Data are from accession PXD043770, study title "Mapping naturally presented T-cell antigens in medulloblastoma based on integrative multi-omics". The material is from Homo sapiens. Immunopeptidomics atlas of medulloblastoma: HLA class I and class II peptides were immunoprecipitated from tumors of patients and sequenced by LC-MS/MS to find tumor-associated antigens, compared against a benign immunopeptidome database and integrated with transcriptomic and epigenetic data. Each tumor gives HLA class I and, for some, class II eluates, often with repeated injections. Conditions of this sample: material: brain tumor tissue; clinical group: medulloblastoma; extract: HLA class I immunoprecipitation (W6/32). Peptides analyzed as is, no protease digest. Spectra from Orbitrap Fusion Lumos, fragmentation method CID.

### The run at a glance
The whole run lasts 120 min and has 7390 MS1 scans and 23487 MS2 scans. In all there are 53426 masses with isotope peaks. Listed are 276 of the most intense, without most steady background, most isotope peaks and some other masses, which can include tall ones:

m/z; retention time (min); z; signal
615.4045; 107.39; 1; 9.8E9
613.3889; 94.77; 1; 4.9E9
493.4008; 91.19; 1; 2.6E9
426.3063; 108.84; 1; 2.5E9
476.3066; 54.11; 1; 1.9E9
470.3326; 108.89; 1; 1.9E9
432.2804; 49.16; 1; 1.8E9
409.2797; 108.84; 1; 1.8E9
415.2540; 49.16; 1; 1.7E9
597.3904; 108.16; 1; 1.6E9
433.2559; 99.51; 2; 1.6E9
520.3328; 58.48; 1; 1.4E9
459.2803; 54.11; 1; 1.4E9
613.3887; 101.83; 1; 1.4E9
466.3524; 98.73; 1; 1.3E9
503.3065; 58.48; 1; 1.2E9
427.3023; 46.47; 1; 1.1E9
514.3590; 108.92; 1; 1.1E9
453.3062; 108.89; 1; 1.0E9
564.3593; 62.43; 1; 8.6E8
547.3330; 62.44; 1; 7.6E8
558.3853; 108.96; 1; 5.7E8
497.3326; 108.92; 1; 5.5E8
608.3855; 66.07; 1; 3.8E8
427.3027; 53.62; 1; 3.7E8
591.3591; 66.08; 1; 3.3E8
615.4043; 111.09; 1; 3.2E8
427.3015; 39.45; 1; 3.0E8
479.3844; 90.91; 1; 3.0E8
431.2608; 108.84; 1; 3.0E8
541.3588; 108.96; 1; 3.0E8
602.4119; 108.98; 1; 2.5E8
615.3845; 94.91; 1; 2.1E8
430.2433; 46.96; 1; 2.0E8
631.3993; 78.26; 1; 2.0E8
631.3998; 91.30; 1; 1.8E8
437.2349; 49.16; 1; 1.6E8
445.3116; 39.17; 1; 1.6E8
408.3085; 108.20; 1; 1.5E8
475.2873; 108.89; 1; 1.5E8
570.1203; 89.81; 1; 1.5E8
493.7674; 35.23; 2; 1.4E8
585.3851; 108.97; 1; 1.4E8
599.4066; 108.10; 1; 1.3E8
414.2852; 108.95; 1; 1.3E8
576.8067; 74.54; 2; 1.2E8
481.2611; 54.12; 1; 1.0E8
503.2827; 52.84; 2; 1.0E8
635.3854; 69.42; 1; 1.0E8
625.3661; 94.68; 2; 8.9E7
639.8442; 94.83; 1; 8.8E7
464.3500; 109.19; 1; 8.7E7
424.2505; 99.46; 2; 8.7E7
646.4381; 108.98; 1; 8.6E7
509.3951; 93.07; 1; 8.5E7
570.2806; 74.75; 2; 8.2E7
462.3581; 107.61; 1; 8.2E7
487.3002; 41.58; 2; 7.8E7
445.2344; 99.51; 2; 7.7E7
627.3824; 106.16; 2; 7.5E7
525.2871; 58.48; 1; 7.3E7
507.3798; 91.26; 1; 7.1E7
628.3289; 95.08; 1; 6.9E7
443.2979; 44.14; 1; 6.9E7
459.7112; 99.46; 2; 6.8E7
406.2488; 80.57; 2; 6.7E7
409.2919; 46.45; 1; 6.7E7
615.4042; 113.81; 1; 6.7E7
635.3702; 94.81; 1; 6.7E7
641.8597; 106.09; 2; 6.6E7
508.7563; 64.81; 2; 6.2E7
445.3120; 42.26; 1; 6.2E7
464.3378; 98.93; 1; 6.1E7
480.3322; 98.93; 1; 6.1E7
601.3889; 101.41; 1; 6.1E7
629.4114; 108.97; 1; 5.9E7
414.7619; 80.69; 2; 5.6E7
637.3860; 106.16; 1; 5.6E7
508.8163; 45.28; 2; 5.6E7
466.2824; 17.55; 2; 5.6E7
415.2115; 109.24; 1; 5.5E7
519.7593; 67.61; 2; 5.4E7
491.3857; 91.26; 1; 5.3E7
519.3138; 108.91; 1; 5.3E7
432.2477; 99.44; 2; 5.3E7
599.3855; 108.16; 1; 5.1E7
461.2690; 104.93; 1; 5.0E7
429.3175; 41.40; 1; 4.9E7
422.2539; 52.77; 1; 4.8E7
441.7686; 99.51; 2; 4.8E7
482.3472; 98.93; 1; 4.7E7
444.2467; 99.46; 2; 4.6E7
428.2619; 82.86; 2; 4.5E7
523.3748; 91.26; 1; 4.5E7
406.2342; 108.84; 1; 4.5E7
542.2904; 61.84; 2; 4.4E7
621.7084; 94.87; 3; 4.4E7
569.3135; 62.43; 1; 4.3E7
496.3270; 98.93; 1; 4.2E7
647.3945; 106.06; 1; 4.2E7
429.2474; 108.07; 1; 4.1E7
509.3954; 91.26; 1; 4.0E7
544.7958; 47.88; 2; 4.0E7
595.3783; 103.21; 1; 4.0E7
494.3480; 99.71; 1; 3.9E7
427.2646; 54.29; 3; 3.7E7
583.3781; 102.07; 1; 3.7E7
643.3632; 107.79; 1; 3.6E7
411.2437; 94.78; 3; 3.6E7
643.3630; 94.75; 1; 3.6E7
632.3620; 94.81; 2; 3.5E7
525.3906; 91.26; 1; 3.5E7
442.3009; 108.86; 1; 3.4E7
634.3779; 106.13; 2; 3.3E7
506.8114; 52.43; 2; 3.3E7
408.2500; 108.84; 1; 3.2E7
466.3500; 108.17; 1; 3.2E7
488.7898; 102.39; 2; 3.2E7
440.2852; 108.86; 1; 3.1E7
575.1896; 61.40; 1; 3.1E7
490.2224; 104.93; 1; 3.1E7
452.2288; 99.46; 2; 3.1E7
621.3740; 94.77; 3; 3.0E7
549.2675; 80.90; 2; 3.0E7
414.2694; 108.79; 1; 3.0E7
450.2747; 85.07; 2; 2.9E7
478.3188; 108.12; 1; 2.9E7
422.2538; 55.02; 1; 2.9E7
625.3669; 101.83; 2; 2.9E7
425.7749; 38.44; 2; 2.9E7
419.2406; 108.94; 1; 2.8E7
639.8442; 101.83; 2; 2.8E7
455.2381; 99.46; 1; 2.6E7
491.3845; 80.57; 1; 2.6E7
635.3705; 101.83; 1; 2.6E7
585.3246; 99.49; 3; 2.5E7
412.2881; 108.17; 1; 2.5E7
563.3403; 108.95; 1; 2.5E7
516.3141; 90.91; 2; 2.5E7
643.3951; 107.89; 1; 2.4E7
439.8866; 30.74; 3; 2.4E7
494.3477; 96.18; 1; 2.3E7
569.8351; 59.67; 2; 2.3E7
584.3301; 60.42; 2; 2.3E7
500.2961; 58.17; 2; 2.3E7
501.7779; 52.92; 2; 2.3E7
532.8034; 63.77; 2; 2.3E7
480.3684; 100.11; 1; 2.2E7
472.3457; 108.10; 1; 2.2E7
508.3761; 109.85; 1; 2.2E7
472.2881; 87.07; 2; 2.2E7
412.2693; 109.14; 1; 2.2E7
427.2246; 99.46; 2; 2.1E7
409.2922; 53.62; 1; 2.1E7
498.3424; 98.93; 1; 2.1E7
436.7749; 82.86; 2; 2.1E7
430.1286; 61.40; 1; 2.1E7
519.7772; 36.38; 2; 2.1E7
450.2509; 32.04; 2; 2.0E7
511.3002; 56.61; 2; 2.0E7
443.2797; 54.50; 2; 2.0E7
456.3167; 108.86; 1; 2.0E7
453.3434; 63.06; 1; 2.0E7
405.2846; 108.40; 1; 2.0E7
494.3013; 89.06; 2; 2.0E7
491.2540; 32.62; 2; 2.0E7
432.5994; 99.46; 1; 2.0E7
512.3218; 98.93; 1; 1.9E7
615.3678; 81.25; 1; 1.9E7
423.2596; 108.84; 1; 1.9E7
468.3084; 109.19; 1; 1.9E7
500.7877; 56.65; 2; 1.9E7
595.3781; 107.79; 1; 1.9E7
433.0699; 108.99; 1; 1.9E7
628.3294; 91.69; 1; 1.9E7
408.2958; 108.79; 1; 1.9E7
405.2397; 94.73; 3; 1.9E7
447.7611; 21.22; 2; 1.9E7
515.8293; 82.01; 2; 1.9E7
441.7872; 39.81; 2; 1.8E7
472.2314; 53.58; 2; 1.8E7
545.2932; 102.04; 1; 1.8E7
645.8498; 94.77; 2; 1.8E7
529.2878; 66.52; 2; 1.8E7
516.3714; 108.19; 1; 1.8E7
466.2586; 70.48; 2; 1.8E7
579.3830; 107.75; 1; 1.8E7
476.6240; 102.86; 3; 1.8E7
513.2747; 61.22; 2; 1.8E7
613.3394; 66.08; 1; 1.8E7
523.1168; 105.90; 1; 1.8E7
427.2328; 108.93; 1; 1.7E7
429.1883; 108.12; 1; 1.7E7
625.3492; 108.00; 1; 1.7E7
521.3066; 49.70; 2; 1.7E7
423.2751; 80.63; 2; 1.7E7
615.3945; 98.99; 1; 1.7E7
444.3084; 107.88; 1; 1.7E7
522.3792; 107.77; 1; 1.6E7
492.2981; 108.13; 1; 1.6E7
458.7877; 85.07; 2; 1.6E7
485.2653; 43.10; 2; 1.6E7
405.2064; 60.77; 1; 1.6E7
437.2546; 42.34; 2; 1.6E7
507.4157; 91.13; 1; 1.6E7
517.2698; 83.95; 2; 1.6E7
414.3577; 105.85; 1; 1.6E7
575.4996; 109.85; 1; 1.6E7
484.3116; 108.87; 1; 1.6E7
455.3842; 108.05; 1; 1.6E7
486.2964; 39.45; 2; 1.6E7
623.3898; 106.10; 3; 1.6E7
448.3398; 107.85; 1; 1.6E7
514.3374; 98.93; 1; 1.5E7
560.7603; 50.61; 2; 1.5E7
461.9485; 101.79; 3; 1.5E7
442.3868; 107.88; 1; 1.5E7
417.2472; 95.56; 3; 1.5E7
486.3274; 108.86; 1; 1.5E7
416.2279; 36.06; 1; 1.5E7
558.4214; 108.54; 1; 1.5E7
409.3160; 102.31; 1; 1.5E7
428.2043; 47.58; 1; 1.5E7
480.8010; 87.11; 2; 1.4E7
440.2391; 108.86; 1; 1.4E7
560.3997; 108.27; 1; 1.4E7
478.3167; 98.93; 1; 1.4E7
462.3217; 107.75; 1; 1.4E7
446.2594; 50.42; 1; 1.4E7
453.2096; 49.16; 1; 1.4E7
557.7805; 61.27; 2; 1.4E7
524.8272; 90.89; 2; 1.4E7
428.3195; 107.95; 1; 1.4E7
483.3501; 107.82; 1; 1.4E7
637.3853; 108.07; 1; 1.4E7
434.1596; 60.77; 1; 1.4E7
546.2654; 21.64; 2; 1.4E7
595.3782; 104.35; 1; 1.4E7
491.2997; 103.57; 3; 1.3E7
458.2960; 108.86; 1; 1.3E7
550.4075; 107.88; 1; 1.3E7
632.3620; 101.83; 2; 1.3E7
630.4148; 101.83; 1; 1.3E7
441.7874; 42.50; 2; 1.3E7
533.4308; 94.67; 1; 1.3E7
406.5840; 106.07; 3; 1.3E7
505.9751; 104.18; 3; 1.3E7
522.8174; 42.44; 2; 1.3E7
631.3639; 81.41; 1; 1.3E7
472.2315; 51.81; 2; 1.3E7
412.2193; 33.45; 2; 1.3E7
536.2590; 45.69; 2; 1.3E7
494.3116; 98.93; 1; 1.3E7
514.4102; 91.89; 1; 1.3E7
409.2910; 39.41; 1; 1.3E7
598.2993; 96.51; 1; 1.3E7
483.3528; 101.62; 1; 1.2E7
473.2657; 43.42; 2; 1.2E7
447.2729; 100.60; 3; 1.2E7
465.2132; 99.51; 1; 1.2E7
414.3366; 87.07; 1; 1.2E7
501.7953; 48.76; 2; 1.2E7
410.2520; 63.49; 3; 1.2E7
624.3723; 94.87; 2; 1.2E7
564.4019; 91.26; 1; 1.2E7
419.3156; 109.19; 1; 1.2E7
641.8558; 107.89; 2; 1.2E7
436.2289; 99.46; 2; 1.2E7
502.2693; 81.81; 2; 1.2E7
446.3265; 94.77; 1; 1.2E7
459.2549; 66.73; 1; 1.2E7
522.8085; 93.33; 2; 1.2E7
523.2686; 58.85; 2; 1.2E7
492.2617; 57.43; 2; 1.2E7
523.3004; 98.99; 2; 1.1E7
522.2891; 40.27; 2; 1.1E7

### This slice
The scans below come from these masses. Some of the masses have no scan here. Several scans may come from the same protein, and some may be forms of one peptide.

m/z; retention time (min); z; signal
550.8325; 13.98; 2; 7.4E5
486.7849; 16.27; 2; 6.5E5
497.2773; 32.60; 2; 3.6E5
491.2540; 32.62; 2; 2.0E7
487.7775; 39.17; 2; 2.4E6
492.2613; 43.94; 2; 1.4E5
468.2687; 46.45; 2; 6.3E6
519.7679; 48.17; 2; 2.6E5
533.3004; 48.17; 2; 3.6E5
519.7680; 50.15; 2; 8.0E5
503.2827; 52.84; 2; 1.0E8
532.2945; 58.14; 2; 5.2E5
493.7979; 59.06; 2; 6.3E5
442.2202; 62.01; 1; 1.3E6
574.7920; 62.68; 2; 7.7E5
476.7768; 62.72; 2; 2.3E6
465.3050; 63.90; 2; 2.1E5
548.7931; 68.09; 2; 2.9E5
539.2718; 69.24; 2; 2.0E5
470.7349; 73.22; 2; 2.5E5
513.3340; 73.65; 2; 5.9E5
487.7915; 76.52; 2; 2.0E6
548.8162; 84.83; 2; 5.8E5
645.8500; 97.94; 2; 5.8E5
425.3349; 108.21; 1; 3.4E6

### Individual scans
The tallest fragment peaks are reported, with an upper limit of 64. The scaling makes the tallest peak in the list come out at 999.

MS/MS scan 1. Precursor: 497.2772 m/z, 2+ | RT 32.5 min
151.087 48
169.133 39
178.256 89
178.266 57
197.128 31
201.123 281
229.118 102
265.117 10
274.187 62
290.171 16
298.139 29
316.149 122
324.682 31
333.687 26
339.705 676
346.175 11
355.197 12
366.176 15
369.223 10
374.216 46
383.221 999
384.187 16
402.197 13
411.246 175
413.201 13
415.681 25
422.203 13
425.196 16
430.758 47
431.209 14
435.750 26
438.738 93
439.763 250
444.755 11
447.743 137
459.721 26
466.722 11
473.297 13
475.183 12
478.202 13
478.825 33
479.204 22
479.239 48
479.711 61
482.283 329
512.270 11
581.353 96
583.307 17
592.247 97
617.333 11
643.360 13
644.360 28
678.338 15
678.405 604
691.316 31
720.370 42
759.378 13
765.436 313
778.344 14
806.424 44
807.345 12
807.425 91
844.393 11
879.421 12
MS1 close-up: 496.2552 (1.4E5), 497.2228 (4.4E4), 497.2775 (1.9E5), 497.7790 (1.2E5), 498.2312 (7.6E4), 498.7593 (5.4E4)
Peak assignments: [(169.133, "int(PV-CO)"), (197.128, "int(PV)"), (201.123, "a2"), (229.118, "b2"), (274.187, "y2"), (298.139, "b3-H2O"), (316.149, "b3"), (339.705, "y6²⁺"), (355.197, "int(SPVA)"), (374.216, "y7-H2O²⁺"), (383.221, "y7²⁺"), (411.246, "y3"), (413.201, "b4"), (430.758, "y8-H2O²⁺"), (438.738, "b8²⁺"), (439.763, "y8²⁺"), (482.283, "y4"), (512.270, "b5"), (581.353, "y5"), (583.307, "b6"), (678.405, "y6"), (720.370, "b7"), (765.436, "y7")]
Candidate peptides:
1. DISPVAHRV (confidence 99%)
From: Membrane progestin receptor beta (PAQR8, Q8TEZ7)

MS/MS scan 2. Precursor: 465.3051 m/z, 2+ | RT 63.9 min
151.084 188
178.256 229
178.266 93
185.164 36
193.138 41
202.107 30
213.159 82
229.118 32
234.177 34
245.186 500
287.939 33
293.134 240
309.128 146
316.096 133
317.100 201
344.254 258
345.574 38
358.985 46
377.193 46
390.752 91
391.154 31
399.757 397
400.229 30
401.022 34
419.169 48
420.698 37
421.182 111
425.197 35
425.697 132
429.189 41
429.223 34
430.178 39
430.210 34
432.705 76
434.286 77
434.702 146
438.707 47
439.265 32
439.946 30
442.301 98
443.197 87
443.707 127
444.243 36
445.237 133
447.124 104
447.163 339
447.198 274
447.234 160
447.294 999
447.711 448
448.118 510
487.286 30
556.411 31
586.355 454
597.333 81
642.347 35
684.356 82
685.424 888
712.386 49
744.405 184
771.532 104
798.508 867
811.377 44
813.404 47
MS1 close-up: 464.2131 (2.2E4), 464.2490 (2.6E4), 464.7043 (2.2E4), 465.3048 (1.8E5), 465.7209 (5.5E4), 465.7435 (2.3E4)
Peak assignments: [(245.186, "y2"), (344.254, "y3"), (390.752, "b8-H2O²⁺"), (399.757, "b8²⁺"), (556.411, "y5"), (586.355, "b6"), (685.424, "b7"), (771.532, "y7"), (798.508, "b8")]
Candidate peptides:
1. GTSKVLVLL (confidence 98%)
From: GMP synthase [glutamine-hydrolyzing] (GMPS, P49915)

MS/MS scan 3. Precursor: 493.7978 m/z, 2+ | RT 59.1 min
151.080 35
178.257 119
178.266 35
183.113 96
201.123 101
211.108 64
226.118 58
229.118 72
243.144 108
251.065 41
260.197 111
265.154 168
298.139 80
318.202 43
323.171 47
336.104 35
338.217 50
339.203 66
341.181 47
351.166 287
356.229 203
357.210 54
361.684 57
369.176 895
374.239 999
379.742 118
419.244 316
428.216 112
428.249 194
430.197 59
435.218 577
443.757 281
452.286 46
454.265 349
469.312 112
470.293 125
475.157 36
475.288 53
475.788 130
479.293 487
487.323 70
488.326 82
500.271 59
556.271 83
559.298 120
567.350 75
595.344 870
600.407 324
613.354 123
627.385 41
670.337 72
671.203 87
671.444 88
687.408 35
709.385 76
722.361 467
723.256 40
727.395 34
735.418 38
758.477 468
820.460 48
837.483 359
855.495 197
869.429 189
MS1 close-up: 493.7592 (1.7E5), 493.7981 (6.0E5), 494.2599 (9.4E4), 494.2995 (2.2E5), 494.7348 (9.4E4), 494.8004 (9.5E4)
Peak assignments: [(201.123, "a2"), (211.108, "b2-H2O"), (229.118, "b2"), (243.144, "int(NK)"), (260.197, "y2"), (298.139, "b3-H2O"), (356.229, "y3-H2O"), (357.210, "y3-NH3"), (369.176, "b4-H2O"), (374.239, "y3"), (379.742, "y7²⁺"), (419.244, "b8-H2O²⁺"), (428.249, "b8²⁺"), (469.312, "y4-H2O"), (470.293, "y4-NH3"), (487.323, "y4"), (500.271, "b5"), (595.344, "b6-H2O"), (600.407, "y5"), (613.354, "b6"), (671.444, "y6"), (709.385, "b7-H2O"), (727.395, "b7"), (758.477, "y7"), (837.483, "b8-H2O"), (855.495, "b8")]
Candidate peptides:
1. EVSALINKL (confidence 99%)
From: Phosphatidylinositol 4-kinase alpha (PI4KA, P42356)

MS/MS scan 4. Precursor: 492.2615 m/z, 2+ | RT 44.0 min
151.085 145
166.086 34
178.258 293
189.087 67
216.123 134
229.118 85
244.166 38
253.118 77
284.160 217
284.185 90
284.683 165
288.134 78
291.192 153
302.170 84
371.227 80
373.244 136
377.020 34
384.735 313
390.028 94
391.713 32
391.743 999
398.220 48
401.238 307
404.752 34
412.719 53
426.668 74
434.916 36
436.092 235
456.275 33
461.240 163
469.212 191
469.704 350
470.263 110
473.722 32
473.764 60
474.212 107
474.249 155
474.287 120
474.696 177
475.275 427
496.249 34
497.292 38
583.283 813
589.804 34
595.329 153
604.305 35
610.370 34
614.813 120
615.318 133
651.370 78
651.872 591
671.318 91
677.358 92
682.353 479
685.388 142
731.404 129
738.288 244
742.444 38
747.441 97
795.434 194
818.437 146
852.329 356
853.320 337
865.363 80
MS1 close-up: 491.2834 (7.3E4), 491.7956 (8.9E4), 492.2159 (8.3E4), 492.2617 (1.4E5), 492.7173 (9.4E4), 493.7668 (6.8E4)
Peak assignments: [(166.086, "y1"), (189.087, "b2"), (253.118, "y2"), (284.160, "b3-H2O"), (302.170, "b3"), (373.244, "a4"), (398.220, "y7²⁺"), (401.238, "b4"), (470.263, "b5-H2O"), (496.249, "y4"), (583.283, "y5"), (682.353, "y6"), (731.404, "b7"), (795.434, "y7"), (818.437, "b8")]
Candidate peptides:
1. TSLVSSRSF (confidence 99%)
From: ATP synthase F(0) complex subunit C2, mitochondrial (ATP5MC2, Q06055)

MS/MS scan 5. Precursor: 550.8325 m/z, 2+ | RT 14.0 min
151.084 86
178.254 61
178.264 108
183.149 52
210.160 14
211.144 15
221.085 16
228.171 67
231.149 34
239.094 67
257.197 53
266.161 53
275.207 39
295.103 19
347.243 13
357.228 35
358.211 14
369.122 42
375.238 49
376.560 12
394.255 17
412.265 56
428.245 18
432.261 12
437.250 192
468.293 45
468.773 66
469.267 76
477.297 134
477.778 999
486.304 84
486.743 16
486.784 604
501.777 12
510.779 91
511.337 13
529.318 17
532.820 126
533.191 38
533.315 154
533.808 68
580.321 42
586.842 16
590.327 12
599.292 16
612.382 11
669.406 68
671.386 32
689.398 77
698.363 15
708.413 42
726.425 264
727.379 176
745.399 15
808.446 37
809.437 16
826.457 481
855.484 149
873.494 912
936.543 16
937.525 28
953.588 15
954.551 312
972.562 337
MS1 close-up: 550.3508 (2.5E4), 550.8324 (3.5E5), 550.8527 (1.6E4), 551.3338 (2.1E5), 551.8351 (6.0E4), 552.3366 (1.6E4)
Peak assignments: [(210.160, "b2-H2O"), (211.144, "b2-NH3"), (228.171, "b2"), (257.197, "y2-H2O"), (266.161, "int(HK)"), (275.207, "y2"), (347.243, "a3"), (357.228, "b3-H2O"), (358.211, "b3-NH3"), (375.238, "b3"), (394.255, "y3-H2O"), (412.265, "y3"), (428.245, "y8-H2O²⁺"), (432.261, "b4"), (437.250, "y8²⁺"), (468.773, "b9-H2O²⁺"), (469.267, "b9-NH3²⁺"), (477.778, "b9²⁺"), (486.784, "y9²⁺"), (511.337, "y4"), (590.327, "b6"), (612.382, "y5"), (669.406, "y6"), (671.386, "b7-H2O"), (689.398, "b7"), (708.413, "y7-H2O"), (726.425, "y7"), (808.446, "b8-H2O"), (809.437, "b8-NH3"), (826.457, "b8"), (855.484, "y8-H2O"), (873.494, "y8"), (936.543, "b9-H2O"), (937.525, "b9-NH3"), (954.551, "b9"), (972.562, "y9")]
Candidate peptides:
1. KVFGGTVHKK (confidence 99%)
From: GMP synthase [glutamine-hydrolyzing] (GMPS, P49915)

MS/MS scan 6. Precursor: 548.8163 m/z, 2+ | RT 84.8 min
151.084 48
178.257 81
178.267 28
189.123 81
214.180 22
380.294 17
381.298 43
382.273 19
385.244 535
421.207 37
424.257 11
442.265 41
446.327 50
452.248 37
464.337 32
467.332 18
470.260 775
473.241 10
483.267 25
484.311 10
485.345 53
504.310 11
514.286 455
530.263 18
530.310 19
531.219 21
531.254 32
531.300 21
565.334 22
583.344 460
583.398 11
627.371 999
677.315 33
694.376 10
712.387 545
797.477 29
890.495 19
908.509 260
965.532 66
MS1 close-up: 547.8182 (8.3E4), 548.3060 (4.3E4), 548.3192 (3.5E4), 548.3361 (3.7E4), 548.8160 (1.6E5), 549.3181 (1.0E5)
Peak assignments: [(189.123, "y2"), (385.244, "y4"), (442.265, "a5"), (452.248, "b5-H2O"), (470.260, "b5"), (514.286, "y5"), (565.334, "b6-H2O"), (583.344, "b6"), (627.371, "y6"), (694.376, "b7-H2O"), (712.387, "b7"), (797.477, "y8"), (890.495, "b9-H2O"), (908.509, "b9"), (965.532, "b10")]
Candidate peptides:
1. EVAGILEPVGL (confidence 99%)
From: Outer kinetochore KNL1 complex subunit ZWINT (ZWINT, O95229)

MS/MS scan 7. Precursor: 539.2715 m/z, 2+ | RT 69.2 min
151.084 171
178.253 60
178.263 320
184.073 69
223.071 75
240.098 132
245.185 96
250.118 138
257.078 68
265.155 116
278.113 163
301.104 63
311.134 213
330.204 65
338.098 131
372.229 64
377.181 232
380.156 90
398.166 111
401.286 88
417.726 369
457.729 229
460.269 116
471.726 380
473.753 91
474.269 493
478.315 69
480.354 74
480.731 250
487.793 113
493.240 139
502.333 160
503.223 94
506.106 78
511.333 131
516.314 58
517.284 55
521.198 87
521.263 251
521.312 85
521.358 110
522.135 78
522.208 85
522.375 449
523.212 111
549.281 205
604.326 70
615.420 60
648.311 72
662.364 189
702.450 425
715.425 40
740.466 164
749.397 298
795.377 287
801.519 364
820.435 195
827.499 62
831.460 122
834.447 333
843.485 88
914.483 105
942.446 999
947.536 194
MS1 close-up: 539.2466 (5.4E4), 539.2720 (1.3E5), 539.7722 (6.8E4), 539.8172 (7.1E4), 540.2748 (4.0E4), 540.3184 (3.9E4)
Peak assignments: [(240.098, "b2-H2O"), (265.155, "y2"), (311.134, "b3-H2O"), (398.166, "b4-H2O"), (471.726, "b8-H2O²⁺"), (480.731, "b8²⁺"), (549.281, "y4"), (648.311, "b6-H2O"), (662.364, "y5"), (749.397, "y6"), (795.377, "b7-H2O"), (820.435, "y7"), (942.446, "b8-H2O")]
Candidate peptides:
1. EQASLHFFV (confidence 99%)
From: Coagulation factor XIII A chain (F13A1, P00488)
Apparently also in the isolation window: NYVSLTRIL [z=2] - y2 245.185, b2 278.113, b3 377.181, y3 401.286, y4 502.333, y5 615.420, y6 702.450, y7 801.519, b7 834.447

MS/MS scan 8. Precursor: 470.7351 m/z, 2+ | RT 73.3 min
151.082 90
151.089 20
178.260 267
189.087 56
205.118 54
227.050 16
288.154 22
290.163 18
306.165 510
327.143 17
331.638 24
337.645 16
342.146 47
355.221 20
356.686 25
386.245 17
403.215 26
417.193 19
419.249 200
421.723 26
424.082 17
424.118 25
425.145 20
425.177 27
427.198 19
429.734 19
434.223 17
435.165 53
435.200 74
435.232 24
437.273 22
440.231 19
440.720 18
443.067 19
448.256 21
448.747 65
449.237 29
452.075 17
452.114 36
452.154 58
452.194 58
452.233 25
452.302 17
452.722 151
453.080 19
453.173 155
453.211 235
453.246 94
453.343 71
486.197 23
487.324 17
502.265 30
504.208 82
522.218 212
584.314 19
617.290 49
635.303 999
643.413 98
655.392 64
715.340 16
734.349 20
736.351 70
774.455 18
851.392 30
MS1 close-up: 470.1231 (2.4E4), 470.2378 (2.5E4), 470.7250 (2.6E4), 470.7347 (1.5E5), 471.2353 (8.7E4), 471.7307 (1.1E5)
Peak assignments: [(189.087, "a2"), (205.118, "y2"), (288.154, "y3-H2O"), (306.165, "y3"), (419.249, "y4"), (504.208, "b5-H2O"), (522.218, "b5"), (617.290, "b6-H2O"), (635.303, "b6"), (736.351, "b7")]
Candidate peptides:
1. DTFSALTSV (confidence 90%)
From: Prolyl 4-hydroxylase subunit alpha-3 (P4HA3, Q7Z4N8)

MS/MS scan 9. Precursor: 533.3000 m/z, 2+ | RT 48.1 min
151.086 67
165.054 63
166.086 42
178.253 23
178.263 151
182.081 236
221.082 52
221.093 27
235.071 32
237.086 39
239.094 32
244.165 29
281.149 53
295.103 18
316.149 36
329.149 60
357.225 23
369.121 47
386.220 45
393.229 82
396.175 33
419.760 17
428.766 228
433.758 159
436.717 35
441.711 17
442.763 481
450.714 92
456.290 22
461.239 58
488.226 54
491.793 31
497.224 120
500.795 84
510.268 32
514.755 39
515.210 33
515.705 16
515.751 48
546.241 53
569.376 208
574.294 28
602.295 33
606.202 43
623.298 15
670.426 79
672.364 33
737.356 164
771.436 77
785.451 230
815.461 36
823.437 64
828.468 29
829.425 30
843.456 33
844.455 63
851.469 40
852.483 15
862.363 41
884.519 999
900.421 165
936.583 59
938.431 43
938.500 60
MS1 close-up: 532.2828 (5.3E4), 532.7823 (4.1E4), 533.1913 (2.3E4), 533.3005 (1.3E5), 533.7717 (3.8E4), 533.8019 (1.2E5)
Peak assignments: [(182.081, "y1"), (281.149, "y2"), (316.149, "int(TDV)"), (357.225, "b3"), (393.229, "b7²⁺"), (396.175, "y3"), (433.758, "b8-H2O²⁺"), (442.763, "b8²⁺"), (456.290, "b4"), (497.224, "y4"), (569.376, "b5"), (670.426, "b6"), (785.451, "b7"), (884.519, "b8")]
Candidate peptides:
1. VTRVITDVY (confidence 99%)
From: TP53-binding protein 1 (TP53BP1, Q12888)

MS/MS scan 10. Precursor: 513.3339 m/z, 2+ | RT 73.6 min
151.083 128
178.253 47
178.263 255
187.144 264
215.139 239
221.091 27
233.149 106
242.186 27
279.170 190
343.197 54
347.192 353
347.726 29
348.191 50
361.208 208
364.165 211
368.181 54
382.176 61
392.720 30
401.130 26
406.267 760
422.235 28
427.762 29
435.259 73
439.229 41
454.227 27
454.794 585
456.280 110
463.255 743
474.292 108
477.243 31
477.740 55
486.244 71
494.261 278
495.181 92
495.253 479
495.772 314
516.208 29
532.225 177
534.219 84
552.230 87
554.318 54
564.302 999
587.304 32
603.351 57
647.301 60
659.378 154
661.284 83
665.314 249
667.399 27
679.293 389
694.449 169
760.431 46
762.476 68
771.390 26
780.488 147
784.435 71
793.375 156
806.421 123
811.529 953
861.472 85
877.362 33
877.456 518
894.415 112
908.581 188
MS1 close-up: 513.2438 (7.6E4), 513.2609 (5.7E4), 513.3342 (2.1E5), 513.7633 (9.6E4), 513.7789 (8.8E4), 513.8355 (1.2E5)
Peak assignments: [(187.144, "a2"), (215.139, "b2"), (406.267, "y7²⁺"), (454.794, "b8²⁺"), (554.318, "b5"), (667.399, "b6"), (694.449, "int(PEIIIK)"), (762.476, "b7-H2O"), (780.488, "b7"), (811.529, "y7"), (908.581, "b8")]
Candidate peptides:
1. TIPEIIIKV (confidence 90%)
From: Coagulation factor XIII A chain (F13A1, P00488)
Apparently also in the isolation window: VTYVPVTTF [z=2] - y3 368.181, b4 463.255, y5 564.302, b6 659.378, b8 861.472

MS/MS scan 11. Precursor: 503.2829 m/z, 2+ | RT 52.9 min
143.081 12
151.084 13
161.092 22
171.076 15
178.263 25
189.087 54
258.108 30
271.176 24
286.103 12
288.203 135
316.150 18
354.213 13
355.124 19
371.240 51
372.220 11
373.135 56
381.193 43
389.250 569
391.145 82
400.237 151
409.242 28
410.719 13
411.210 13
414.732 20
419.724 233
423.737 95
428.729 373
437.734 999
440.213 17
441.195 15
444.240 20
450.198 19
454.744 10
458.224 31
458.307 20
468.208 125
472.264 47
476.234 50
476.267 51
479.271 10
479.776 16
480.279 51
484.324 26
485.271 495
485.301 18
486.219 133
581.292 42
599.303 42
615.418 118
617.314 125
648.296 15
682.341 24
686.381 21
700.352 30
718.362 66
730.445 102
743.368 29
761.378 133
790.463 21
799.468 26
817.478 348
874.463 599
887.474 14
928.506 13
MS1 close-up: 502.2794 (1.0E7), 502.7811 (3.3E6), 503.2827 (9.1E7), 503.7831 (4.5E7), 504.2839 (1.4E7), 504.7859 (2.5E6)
Peak assignments: [(161.092, "a2"), (171.076, "b2-H2O"), (189.087, "b2"), (258.108, "b3-H2O"), (271.176, "y2-NH3"), (288.203, "y2"), (316.150, "int(SDI)"), (371.240, "y3-H2O"), (372.220, "y3-NH3"), (373.135, "b4-H2O"), (389.250, "y3"), (391.145, "b4"), (400.237, "y7-H2O²⁺"), (409.242, "y7²⁺"), (428.729, "b8-H2O²⁺"), (437.734, "b8²⁺"), (484.324, "y4-H2O"), (486.219, "b5-H2O"), (599.303, "b6-H2O"), (615.418, "y5"), (617.314, "b6"), (700.352, "b7-H2O"), (718.362, "b7"), (730.445, "y6"), (799.468, "y7-H2O"), (817.478, "y7"), (874.463, "b8")]
Candidate peptides:
1. STSDIITRI (confidence 99%)
From: Choline-phosphate cytidylyltransferase A (PCYT1A, P49585) (or a close relative)

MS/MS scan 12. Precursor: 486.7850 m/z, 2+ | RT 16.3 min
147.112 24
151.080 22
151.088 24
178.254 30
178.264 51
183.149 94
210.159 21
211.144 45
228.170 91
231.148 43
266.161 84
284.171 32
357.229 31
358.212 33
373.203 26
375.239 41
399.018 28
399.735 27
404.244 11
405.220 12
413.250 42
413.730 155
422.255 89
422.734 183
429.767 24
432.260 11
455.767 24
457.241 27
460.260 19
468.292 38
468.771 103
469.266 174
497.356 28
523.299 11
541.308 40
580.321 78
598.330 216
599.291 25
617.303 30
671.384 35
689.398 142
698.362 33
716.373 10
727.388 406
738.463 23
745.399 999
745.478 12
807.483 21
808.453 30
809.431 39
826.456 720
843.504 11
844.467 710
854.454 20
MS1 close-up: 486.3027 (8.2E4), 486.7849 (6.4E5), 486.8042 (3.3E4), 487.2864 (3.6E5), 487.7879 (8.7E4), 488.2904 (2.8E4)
Against scan 5, the neutral mass is about 128.09 Da lighter. Shared peaks include that scan's b2, b3, b4, b7 and b8. Shifted by that mass, divided by the ion's charge: scan 5's b9²⁺ to 413.730 (b8²⁺ here), y2 to 147.112 (y1 here), y3 to 284.171 (y2 here), y6 to 541.308 (y5 here), y7 to 598.330 (y6 here).
Peak assignments: [(147.112, "y1"), (210.159, "b2-H2O"), (211.144, "b2-NH3"), (228.170, "b2"), (266.161, "y2-H2O"), (284.171, "y2"), (357.229, "b3-H2O"), (358.212, "b3-NH3"), (373.203, "y7²⁺"), (375.239, "b3"), (405.220, "b8-NH3²⁺"), (413.730, "b8²⁺"), (422.734, "y8²⁺"), (432.260, "b4"), (523.299, "y5-H2O"), (541.308, "y5"), (580.321, "y6-H2O"), (598.330, "y6"), (671.384, "b7-H2O"), (689.398, "b7"), (727.388, "y7-H2O"), (745.399, "y7"), (808.453, "b8-H2O"), (809.431, "b8-NH3"), (826.456, "b8"), (844.467, "y8")]
Candidate peptides:
1. KVFGGTVHK (confidence 99%)
From: GMP synthase [glutamine-hydrolyzing] (GMPS, P49915)

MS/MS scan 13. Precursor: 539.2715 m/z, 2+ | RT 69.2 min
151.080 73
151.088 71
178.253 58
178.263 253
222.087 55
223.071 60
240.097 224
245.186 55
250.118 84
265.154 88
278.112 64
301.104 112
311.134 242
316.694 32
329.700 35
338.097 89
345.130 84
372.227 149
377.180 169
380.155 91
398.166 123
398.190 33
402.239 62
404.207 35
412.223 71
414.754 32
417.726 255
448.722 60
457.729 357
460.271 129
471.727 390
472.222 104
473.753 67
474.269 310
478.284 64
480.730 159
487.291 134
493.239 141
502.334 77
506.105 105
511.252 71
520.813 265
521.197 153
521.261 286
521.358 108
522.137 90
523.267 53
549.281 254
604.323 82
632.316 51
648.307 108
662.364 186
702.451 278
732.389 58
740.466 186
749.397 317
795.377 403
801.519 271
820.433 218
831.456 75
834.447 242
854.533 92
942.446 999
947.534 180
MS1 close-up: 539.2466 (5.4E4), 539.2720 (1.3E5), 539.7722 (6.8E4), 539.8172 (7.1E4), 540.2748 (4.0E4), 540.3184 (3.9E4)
Same precursor as scan 7 and at about the same time. Shared peaks include that scan's b8²⁺, y2, y4, y5, y6 and y7.
Peak assignments: [(240.097, "b2-H2O"), (265.154, "y2"), (311.134, "b3-H2O"), (398.166, "b4-H2O"), (398.190, "b7-H2O²⁺"), (412.223, "y3"), (471.727, "b8-H2O²⁺"), (472.222, "b8-NH3²⁺"), (480.730, "b8²⁺"), (511.252, "b5-H2O"), (549.281, "y4"), (648.307, "b6-H2O"), (662.364, "y5"), (749.397, "y6"), (795.377, "b7-H2O"), (820.433, "y7"), (942.446, "b8-H2O")]
Candidate peptides:
1. EQASLHFFV (confidence 99%)
From: Coagulation factor XIII A chain (F13A1, P00488)
Apparently also in the isolation window: NYVSLTRIL [z=2] - y2 245.186, b2 278.112, b3 377.180, y4 502.334, y6 702.451, y7 801.519, b7 834.447, b8 947.534

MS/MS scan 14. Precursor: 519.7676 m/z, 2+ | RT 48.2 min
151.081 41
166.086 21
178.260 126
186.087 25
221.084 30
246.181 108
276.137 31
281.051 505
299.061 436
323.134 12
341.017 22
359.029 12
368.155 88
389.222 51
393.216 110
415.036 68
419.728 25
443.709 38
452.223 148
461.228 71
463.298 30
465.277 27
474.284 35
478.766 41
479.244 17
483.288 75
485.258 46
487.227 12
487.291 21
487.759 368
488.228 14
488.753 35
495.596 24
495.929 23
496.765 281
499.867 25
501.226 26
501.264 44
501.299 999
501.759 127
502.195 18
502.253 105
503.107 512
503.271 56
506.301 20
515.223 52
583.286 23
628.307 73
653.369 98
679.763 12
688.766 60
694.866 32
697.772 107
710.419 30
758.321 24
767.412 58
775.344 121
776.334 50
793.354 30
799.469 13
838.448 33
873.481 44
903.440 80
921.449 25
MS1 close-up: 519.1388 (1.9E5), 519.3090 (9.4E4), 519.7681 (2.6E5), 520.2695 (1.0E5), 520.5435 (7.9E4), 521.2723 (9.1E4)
Peak assignments: [(246.181, "y2"), (368.155, "b4-H2O"), (389.222, "int(IM(ox)K)"), (393.216, "y3"), (419.728, "y7²⁺"), (452.223, "b8-H2O²⁺"), (461.228, "b8²⁺"), (506.301, "y4"), (515.223, "b5-H2O"), (628.307, "b6-H2O"), (653.369, "y5"), (767.412, "y6"), (775.344, "b7-H2O"), (776.334, "b7-NH3"), (793.354, "b7"), (838.448, "y7"), (903.440, "b8-H2O"), (921.449, "b8")]
Candidate peptides:
1. EAANFIM(ox)KV (confidence 99%)
From: Phosphatidylinositol 4-kinase alpha (PI4KA, P42356) (or a close relative)

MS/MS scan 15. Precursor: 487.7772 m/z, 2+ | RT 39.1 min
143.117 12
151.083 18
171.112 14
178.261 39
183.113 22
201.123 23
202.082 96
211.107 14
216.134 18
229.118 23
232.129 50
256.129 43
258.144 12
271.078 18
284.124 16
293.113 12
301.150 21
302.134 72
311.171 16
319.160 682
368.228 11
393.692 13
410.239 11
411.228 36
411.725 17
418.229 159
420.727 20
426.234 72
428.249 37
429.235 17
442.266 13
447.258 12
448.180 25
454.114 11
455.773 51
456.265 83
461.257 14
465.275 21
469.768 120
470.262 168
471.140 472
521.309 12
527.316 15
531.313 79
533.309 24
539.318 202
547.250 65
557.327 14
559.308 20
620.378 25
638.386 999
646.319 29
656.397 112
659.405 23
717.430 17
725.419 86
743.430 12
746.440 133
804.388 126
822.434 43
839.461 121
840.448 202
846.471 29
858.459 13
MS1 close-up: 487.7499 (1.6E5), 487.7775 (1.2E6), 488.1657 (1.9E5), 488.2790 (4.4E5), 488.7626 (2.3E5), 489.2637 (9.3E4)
Peak assignments: [(201.123, "a2"), (202.082, "int(SN)"), (211.107, "b2-H2O"), (216.134, "int(SK)"), (229.118, "b2"), (232.129, "y2"), (301.150, "y3-H2O"), (302.134, "y3-NH3"), (319.160, "y3"), (418.229, "y4"), (420.727, "b8-NH3²⁺"), (426.234, "b4-H2O"), (429.235, "b8²⁺"), (531.313, "y5"), (539.318, "b5-H2O"), (557.327, "b5"), (638.386, "b6-H2O"), (656.397, "b6"), (659.405, "y6"), (725.419, "b7-H2O"), (743.430, "b7"), (746.440, "y7"), (839.461, "b8-H2O"), (840.448, "b8-NH3")]
Candidate peptides:
1. EVSKIVSNV (confidence 99%)
From: Tubulin-specific chaperone cofactor E-like protein (TBCEL, Q5QJ74)
Apparently also in the isolation window: AVSAVVHEY [z=2] - b2 171.112, b3 258.144, b5 428.249, y3 448.180, b6 527.316, y4 547.250, y5 646.319, y7 804.388

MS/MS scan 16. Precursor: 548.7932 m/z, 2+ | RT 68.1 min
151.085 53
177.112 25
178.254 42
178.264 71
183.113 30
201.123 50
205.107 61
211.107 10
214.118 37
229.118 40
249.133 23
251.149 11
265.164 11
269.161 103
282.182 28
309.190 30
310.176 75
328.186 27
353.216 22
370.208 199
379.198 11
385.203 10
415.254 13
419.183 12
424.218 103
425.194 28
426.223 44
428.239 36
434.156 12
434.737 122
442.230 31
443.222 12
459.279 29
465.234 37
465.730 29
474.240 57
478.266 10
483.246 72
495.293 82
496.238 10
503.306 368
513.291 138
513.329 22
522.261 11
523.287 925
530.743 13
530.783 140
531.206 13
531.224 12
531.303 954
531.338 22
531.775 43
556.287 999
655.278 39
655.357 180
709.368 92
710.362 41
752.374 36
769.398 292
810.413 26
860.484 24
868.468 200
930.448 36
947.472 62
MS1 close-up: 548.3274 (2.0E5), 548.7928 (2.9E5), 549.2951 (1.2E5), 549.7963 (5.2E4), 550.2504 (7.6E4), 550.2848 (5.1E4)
Peak assignments: [(201.123, "a2"), (211.107, "b2-H2O"), (214.118, "int(VN)"), (229.118, "b2"), (251.149, "y2-H2O"), (269.161, "y2"), (310.176, "b3-H2O"), (328.186, "b3"), (370.208, "y3"), (385.203, "y6²⁺"), (424.218, "b4-H2O"), (425.194, "int(WTH)"), (426.223, "y7-NH3²⁺"), (434.737, "y7²⁺"), (442.230, "b4"), (474.240, "b8-H2O²⁺"), (483.246, "b8²⁺"), (523.287, "b5-H2O"), (556.287, "y4"), (655.357, "y5"), (709.368, "b6-H2O"), (752.374, "y6-NH3"), (769.398, "y6"), (810.413, "b7-H2O"), (868.468, "y7"), (947.472, "b8-H2O")]
Candidate peptides:
1. EVVNVWTHL (confidence 99%)
From: Membrane progestin receptor beta (PAQR8, Q8TEZ7)

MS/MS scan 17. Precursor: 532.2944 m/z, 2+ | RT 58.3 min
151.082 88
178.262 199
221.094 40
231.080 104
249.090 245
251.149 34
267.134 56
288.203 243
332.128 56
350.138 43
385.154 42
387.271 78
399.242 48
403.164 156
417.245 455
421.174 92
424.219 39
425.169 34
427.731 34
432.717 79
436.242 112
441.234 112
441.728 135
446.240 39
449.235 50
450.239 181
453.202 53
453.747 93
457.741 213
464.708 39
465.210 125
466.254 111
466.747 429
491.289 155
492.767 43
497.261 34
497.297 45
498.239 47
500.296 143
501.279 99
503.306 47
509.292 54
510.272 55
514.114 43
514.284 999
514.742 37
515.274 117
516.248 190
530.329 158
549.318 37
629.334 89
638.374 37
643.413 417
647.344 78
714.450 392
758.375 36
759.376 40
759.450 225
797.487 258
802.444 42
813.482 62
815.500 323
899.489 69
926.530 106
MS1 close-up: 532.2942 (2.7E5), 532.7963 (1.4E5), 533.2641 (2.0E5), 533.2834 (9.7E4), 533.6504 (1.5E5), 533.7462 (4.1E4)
Peak assignments: [(221.094, "a2"), (231.080, "b2-H2O"), (249.090, "b2"), (288.203, "y2"), (332.128, "b3-H2O"), (350.138, "b3"), (403.164, "b4-H2O"), (417.245, "y3"), (421.174, "b4"), (457.741, "b8-H2O²⁺"), (466.747, "b8²⁺"), (500.296, "parent-CH4SO²⁺"), (516.248, "b5-H2O"), (530.329, "y4"), (629.334, "b6-H2O"), (643.413, "y5"), (647.344, "b6"), (714.450, "y6"), (758.375, "b7-H2O"), (797.487, "y7-H2O"), (815.500, "y7")]
Candidate peptides:
1. M(ox)TTAILERL (confidence 99%)
From: Membrane progestin receptor beta (PAQR8, Q8TEZ7)

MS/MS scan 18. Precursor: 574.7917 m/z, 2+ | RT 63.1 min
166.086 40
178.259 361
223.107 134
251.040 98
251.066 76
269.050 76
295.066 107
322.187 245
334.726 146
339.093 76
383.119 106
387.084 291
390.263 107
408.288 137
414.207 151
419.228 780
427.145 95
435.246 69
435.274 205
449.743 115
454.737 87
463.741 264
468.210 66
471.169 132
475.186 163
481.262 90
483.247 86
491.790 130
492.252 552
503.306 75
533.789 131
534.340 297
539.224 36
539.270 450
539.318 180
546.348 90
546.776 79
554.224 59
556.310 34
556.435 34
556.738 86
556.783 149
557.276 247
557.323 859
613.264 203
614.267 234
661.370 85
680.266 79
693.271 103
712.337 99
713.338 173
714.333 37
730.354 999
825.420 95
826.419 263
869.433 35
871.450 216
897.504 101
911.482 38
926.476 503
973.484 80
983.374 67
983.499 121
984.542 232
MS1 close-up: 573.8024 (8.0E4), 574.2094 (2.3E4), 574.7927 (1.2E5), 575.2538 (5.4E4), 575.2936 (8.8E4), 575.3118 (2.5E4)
Peak assignments: [(166.086, "y1"), (223.107, "y2"), (414.207, "b7²⁺"), (419.228, "y4"), (454.737, "b8-H2O²⁺"), (463.741, "b8²⁺"), (483.247, "b9-H2O²⁺"), (492.252, "b9²⁺"), (712.337, "b6-H2O"), (730.354, "b6"), (926.476, "b8"), (983.499, "b9")]
Candidate peptides:
1. M(ox)TRPDLPVGF (confidence 90%)
From: Coagulation factor XIII A chain (F13A1, P00488)

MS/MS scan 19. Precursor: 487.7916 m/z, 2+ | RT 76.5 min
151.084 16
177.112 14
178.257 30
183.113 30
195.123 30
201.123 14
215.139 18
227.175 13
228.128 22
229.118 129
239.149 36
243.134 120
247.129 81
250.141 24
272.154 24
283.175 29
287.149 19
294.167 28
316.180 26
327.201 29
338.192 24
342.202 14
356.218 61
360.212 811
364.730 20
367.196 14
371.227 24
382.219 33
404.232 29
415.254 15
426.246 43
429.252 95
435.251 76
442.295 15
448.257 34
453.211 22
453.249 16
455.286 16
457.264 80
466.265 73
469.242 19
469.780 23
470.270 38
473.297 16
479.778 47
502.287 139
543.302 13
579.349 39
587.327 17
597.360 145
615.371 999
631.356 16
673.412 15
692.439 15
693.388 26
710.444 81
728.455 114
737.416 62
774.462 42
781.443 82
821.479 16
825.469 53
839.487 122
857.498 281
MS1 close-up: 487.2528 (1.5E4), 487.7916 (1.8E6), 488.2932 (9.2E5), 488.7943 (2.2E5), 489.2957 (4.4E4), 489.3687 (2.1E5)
Peak assignments: [(183.113, "b2-H2O"), (201.123, "b2"), (215.139, "int(LE-CO)"), (227.175, "int(IL)"), (229.118, "y2-H2O"), (243.134, "int(LE)"), (247.129, "y2"), (342.202, "y3-H2O"), (356.218, "int(ILE)"), (360.212, "y3"), (415.254, "int(TTVI)"), (455.286, "y4-H2O"), (473.297, "y4"), (502.287, "b5"), (597.360, "b6-H2O"), (615.371, "b6"), (673.412, "y6"), (710.444, "b7-H2O"), (728.455, "b7"), (774.462, "y7"), (839.487, "b8-H2O"), (857.498, "b8")]
Candidate peptides:
1. TVTTVILEV (confidence 55%)
2. SLISTILEV (confidence 40%)
More than one peptide fits the precursor and some of the fragments.
From: Cleavage and polyadenylation specificity factor subunit 3 (CPSF3, Q9UKF6), if the peptide is right

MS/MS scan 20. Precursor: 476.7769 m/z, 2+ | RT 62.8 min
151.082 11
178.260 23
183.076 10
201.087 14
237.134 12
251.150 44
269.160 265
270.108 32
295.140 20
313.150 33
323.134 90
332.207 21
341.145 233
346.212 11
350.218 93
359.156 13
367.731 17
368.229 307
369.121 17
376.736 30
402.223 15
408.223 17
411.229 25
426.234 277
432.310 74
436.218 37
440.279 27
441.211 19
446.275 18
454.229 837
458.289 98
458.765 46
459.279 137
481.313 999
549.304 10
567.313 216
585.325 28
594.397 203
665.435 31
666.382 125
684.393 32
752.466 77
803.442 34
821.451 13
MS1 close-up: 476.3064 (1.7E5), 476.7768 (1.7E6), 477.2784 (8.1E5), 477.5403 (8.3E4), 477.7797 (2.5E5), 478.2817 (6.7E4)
Peak assignments: [(183.076, "b2-H2O"), (201.087, "b2"), (237.134, "int(VH)"), (251.150, "y2-H2O"), (269.160, "y2"), (270.108, "b3-H2O"), (341.145, "b4-H2O"), (350.218, "y3-H2O"), (359.156, "b4"), (367.731, "y7-H2O²⁺"), (368.229, "y3"), (376.736, "y7²⁺"), (402.223, "b8-H2O²⁺"), (411.229, "b8²⁺"), (454.229, "b5-H2O"), (481.313, "y4"), (567.313, "b6-H2O"), (585.325, "b6"), (594.397, "y5"), (665.435, "y6"), (666.382, "b7-H2O"), (684.393, "b7"), (752.466, "y7"), (803.442, "b8-H2O"), (821.451, "b8")]
Candidate peptides:
1. EASAILVHL (confidence 99%)
From: Glutamine amidotransferase-like class 1 domain-containing protein 3, mitochondrial (GATD3, P0DPI2)

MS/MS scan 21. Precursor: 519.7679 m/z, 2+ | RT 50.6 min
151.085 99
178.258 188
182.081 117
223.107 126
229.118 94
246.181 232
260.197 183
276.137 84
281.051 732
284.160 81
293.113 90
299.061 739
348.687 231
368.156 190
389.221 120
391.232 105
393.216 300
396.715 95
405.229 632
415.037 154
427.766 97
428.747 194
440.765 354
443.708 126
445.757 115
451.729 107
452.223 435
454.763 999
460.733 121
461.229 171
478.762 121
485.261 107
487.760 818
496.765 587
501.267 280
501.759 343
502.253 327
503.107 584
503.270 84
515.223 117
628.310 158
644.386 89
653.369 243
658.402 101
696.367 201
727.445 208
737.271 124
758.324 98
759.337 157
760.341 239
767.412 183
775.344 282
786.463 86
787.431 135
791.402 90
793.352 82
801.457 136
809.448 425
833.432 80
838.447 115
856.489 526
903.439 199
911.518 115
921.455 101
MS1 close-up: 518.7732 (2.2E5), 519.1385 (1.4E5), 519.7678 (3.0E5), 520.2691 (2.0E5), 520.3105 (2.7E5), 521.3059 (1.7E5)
Same precursor as scan 14, but 2 min later. Shared peaks include scan 14's b7, b8, b8²⁺, y2, y3, y5, y6 and y7.
Peak assignments: [(246.181, "y2"), (368.156, "b4-H2O"), (393.216, "y3"), (452.223, "b8-H2O²⁺"), (461.229, "b8²⁺"), (515.223, "b5-H2O"), (628.310, "b6-H2O"), (653.369, "y5"), (767.412, "y6"), (775.344, "b7-H2O"), (793.352, "b7"), (838.447, "y7"), (903.439, "b8-H2O"), (921.455, "b8")]
Candidate peptides:
1. EAANFIM(ox)KV (confidence 99%)
From: Phosphatidylinositol 4-kinase alpha (PI4KA, P42356) (or a close relative)

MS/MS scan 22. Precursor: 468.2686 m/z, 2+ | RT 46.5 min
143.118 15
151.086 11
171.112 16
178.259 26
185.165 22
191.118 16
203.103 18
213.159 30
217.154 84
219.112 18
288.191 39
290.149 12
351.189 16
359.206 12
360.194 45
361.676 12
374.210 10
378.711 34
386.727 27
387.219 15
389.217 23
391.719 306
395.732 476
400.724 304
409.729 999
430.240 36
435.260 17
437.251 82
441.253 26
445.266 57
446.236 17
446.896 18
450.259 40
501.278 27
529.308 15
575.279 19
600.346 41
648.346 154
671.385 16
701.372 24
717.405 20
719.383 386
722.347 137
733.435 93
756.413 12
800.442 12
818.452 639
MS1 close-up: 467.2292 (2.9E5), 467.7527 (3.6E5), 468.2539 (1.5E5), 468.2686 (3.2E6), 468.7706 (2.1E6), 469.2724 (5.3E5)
Peak assignments: [(143.118, "int(AV-CO)"), (171.112, "int(AV)"), (191.118, "int(AF-CO)"), (203.103, "b2"), (217.154, "y2"), (219.112, "int(AF)"), (288.191, "y3"), (290.149, "int(AFA)"), (351.189, "b7-H2O²⁺"), (360.194, "b7²⁺"), (389.217, "int(AFAV)"), (400.724, "b8-H2O²⁺"), (409.729, "b8²⁺"), (430.240, "b4"), (435.260, "y4"), (501.278, "b5"), (648.346, "b6"), (701.372, "b7-H2O"), (719.383, "b7"), (733.435, "y7"), (800.442, "b8-H2O"), (818.452, "b8")]
Candidate peptides:
1. TTARAFAVV (confidence 99%)
From: Splicing factor 3B subunit 1 (SF3B1, O75533)

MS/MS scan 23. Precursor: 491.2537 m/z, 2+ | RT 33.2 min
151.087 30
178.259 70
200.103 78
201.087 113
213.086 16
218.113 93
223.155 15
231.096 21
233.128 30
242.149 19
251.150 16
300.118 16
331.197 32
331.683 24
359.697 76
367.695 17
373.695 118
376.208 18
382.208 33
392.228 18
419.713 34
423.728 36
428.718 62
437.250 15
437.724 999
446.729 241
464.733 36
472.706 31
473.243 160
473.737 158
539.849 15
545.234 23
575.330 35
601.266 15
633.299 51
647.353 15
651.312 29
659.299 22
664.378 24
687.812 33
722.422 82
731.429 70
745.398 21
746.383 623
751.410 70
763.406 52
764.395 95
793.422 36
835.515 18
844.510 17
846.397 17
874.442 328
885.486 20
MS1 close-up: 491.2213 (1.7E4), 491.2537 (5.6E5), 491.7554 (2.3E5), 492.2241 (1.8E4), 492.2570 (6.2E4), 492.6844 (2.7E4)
Peak assignments: [(200.103, "y2-H2O"), (201.087, "y2-NH3"), (213.086, "b2-H2O"), (218.113, "y2"), (231.096, "b2"), (242.149, "int(IQ)"), (300.118, "b3-H2O"), (331.197, "y3"), (367.695, "y7-NH3²⁺"), (373.695, "b7-H2O²⁺"), (376.208, "y7²⁺"), (437.724, "b8-H2O²⁺"), (446.729, "b8²⁺"), (575.330, "int(PHVIQ)"), (633.299, "b6-H2O"), (647.353, "y6-NH3"), (651.312, "b6"), (664.378, "y6"), (746.383, "b7-H2O"), (751.410, "y7"), (764.395, "b7"), (874.442, "b8-H2O")]
Candidate peptides:
1. ETSPHVIQA (confidence 99%)
From: Splicing factor 3B subunit 1 (SF3B1, O75533)

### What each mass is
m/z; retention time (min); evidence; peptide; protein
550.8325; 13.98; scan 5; KVFGGTVHKK; GMPS
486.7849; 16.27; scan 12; KVFGGTVHK; GMPS
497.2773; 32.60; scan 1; DISPVAHRV; PAQR8
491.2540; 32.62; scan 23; ETSPHVIQA; SF3B1
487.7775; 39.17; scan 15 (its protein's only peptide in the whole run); EVSKIVSNV; TBCEL (rests on one peptide)
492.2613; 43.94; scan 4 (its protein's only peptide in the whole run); TSLVSSRSF; ATP5MC2 (rests on one peptide)
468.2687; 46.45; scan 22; TTARAFAVV; SF3B1
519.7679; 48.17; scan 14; EAANFIM(ox)KV; PI4KA (or a close relative)
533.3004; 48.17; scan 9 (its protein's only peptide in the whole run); VTRVITDVY; TP53BP1 (rests on one peptide)
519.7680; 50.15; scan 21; EAANFIM(ox)KV; PI4KA (or a close relative)
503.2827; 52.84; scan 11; STSDIITRI; PCYT1A (or a close relative)
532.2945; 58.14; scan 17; M(ox)TTAILERL; PAQR8
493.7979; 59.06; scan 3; EVSALINKL; PI4KA
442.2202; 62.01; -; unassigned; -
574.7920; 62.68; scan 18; M(ox)TRPDLPVGF; F13A1
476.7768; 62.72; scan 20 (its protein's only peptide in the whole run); EASAILVHL; GATD3 (rests on one peptide)
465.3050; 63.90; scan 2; GTSKVLVLL; GMPS
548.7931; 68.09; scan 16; EVVNVWTHL; PAQR8
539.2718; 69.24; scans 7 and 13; EQASLHFFV; F13A1
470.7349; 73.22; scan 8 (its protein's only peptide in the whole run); DTFSALTSV; P4HA3 (rests on one peptide)
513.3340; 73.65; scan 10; TIPEIIIKV; F13A1
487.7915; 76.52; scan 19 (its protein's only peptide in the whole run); TVTTVILEV (uncertain); CPSF3, if the peptide is right (rests on one peptide)
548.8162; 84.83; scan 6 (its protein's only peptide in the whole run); EVAGILEPVGL; ZWINT (rests on one peptide)
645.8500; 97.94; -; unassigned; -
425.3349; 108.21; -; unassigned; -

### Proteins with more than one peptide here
- Scans 1, 16 and 17: 3 peptides of Membrane progestin receptor beta (PAQR8, Q8TEZ7). These scans cover residues 1-9, 75-83 and 224-232 of its 354 residues.
- Scans 2, 5 and 12: 3 peptides of GMP synthase [glutamine-hydrolyzing] (GMPS, P49915). These scans cover residues 112-121 and 235-243 of its 693 residues.
- Scans 3, 14 and 21: 2 peptides of Phosphatidylinositol 4-kinase alpha (PI4KA, P42356). These scans cover residues 877-885 and 2069-2077 of its 2102 residues. 1 of the peptides could also come from a close relative.
- Scans 7, 10, 13 and 18: 3 peptides of Coagulation factor XIII A chain (F13A1, P00488). These scans cover residues 381-390, 601-609 and 629-637 of its 732 residues.
- Scans 22 and 23: 2 peptides of Splicing factor 3B subunit 1 (SF3B1, O75533). These scans cover residues 627-635 and 1221-1229 of its 1304 residues.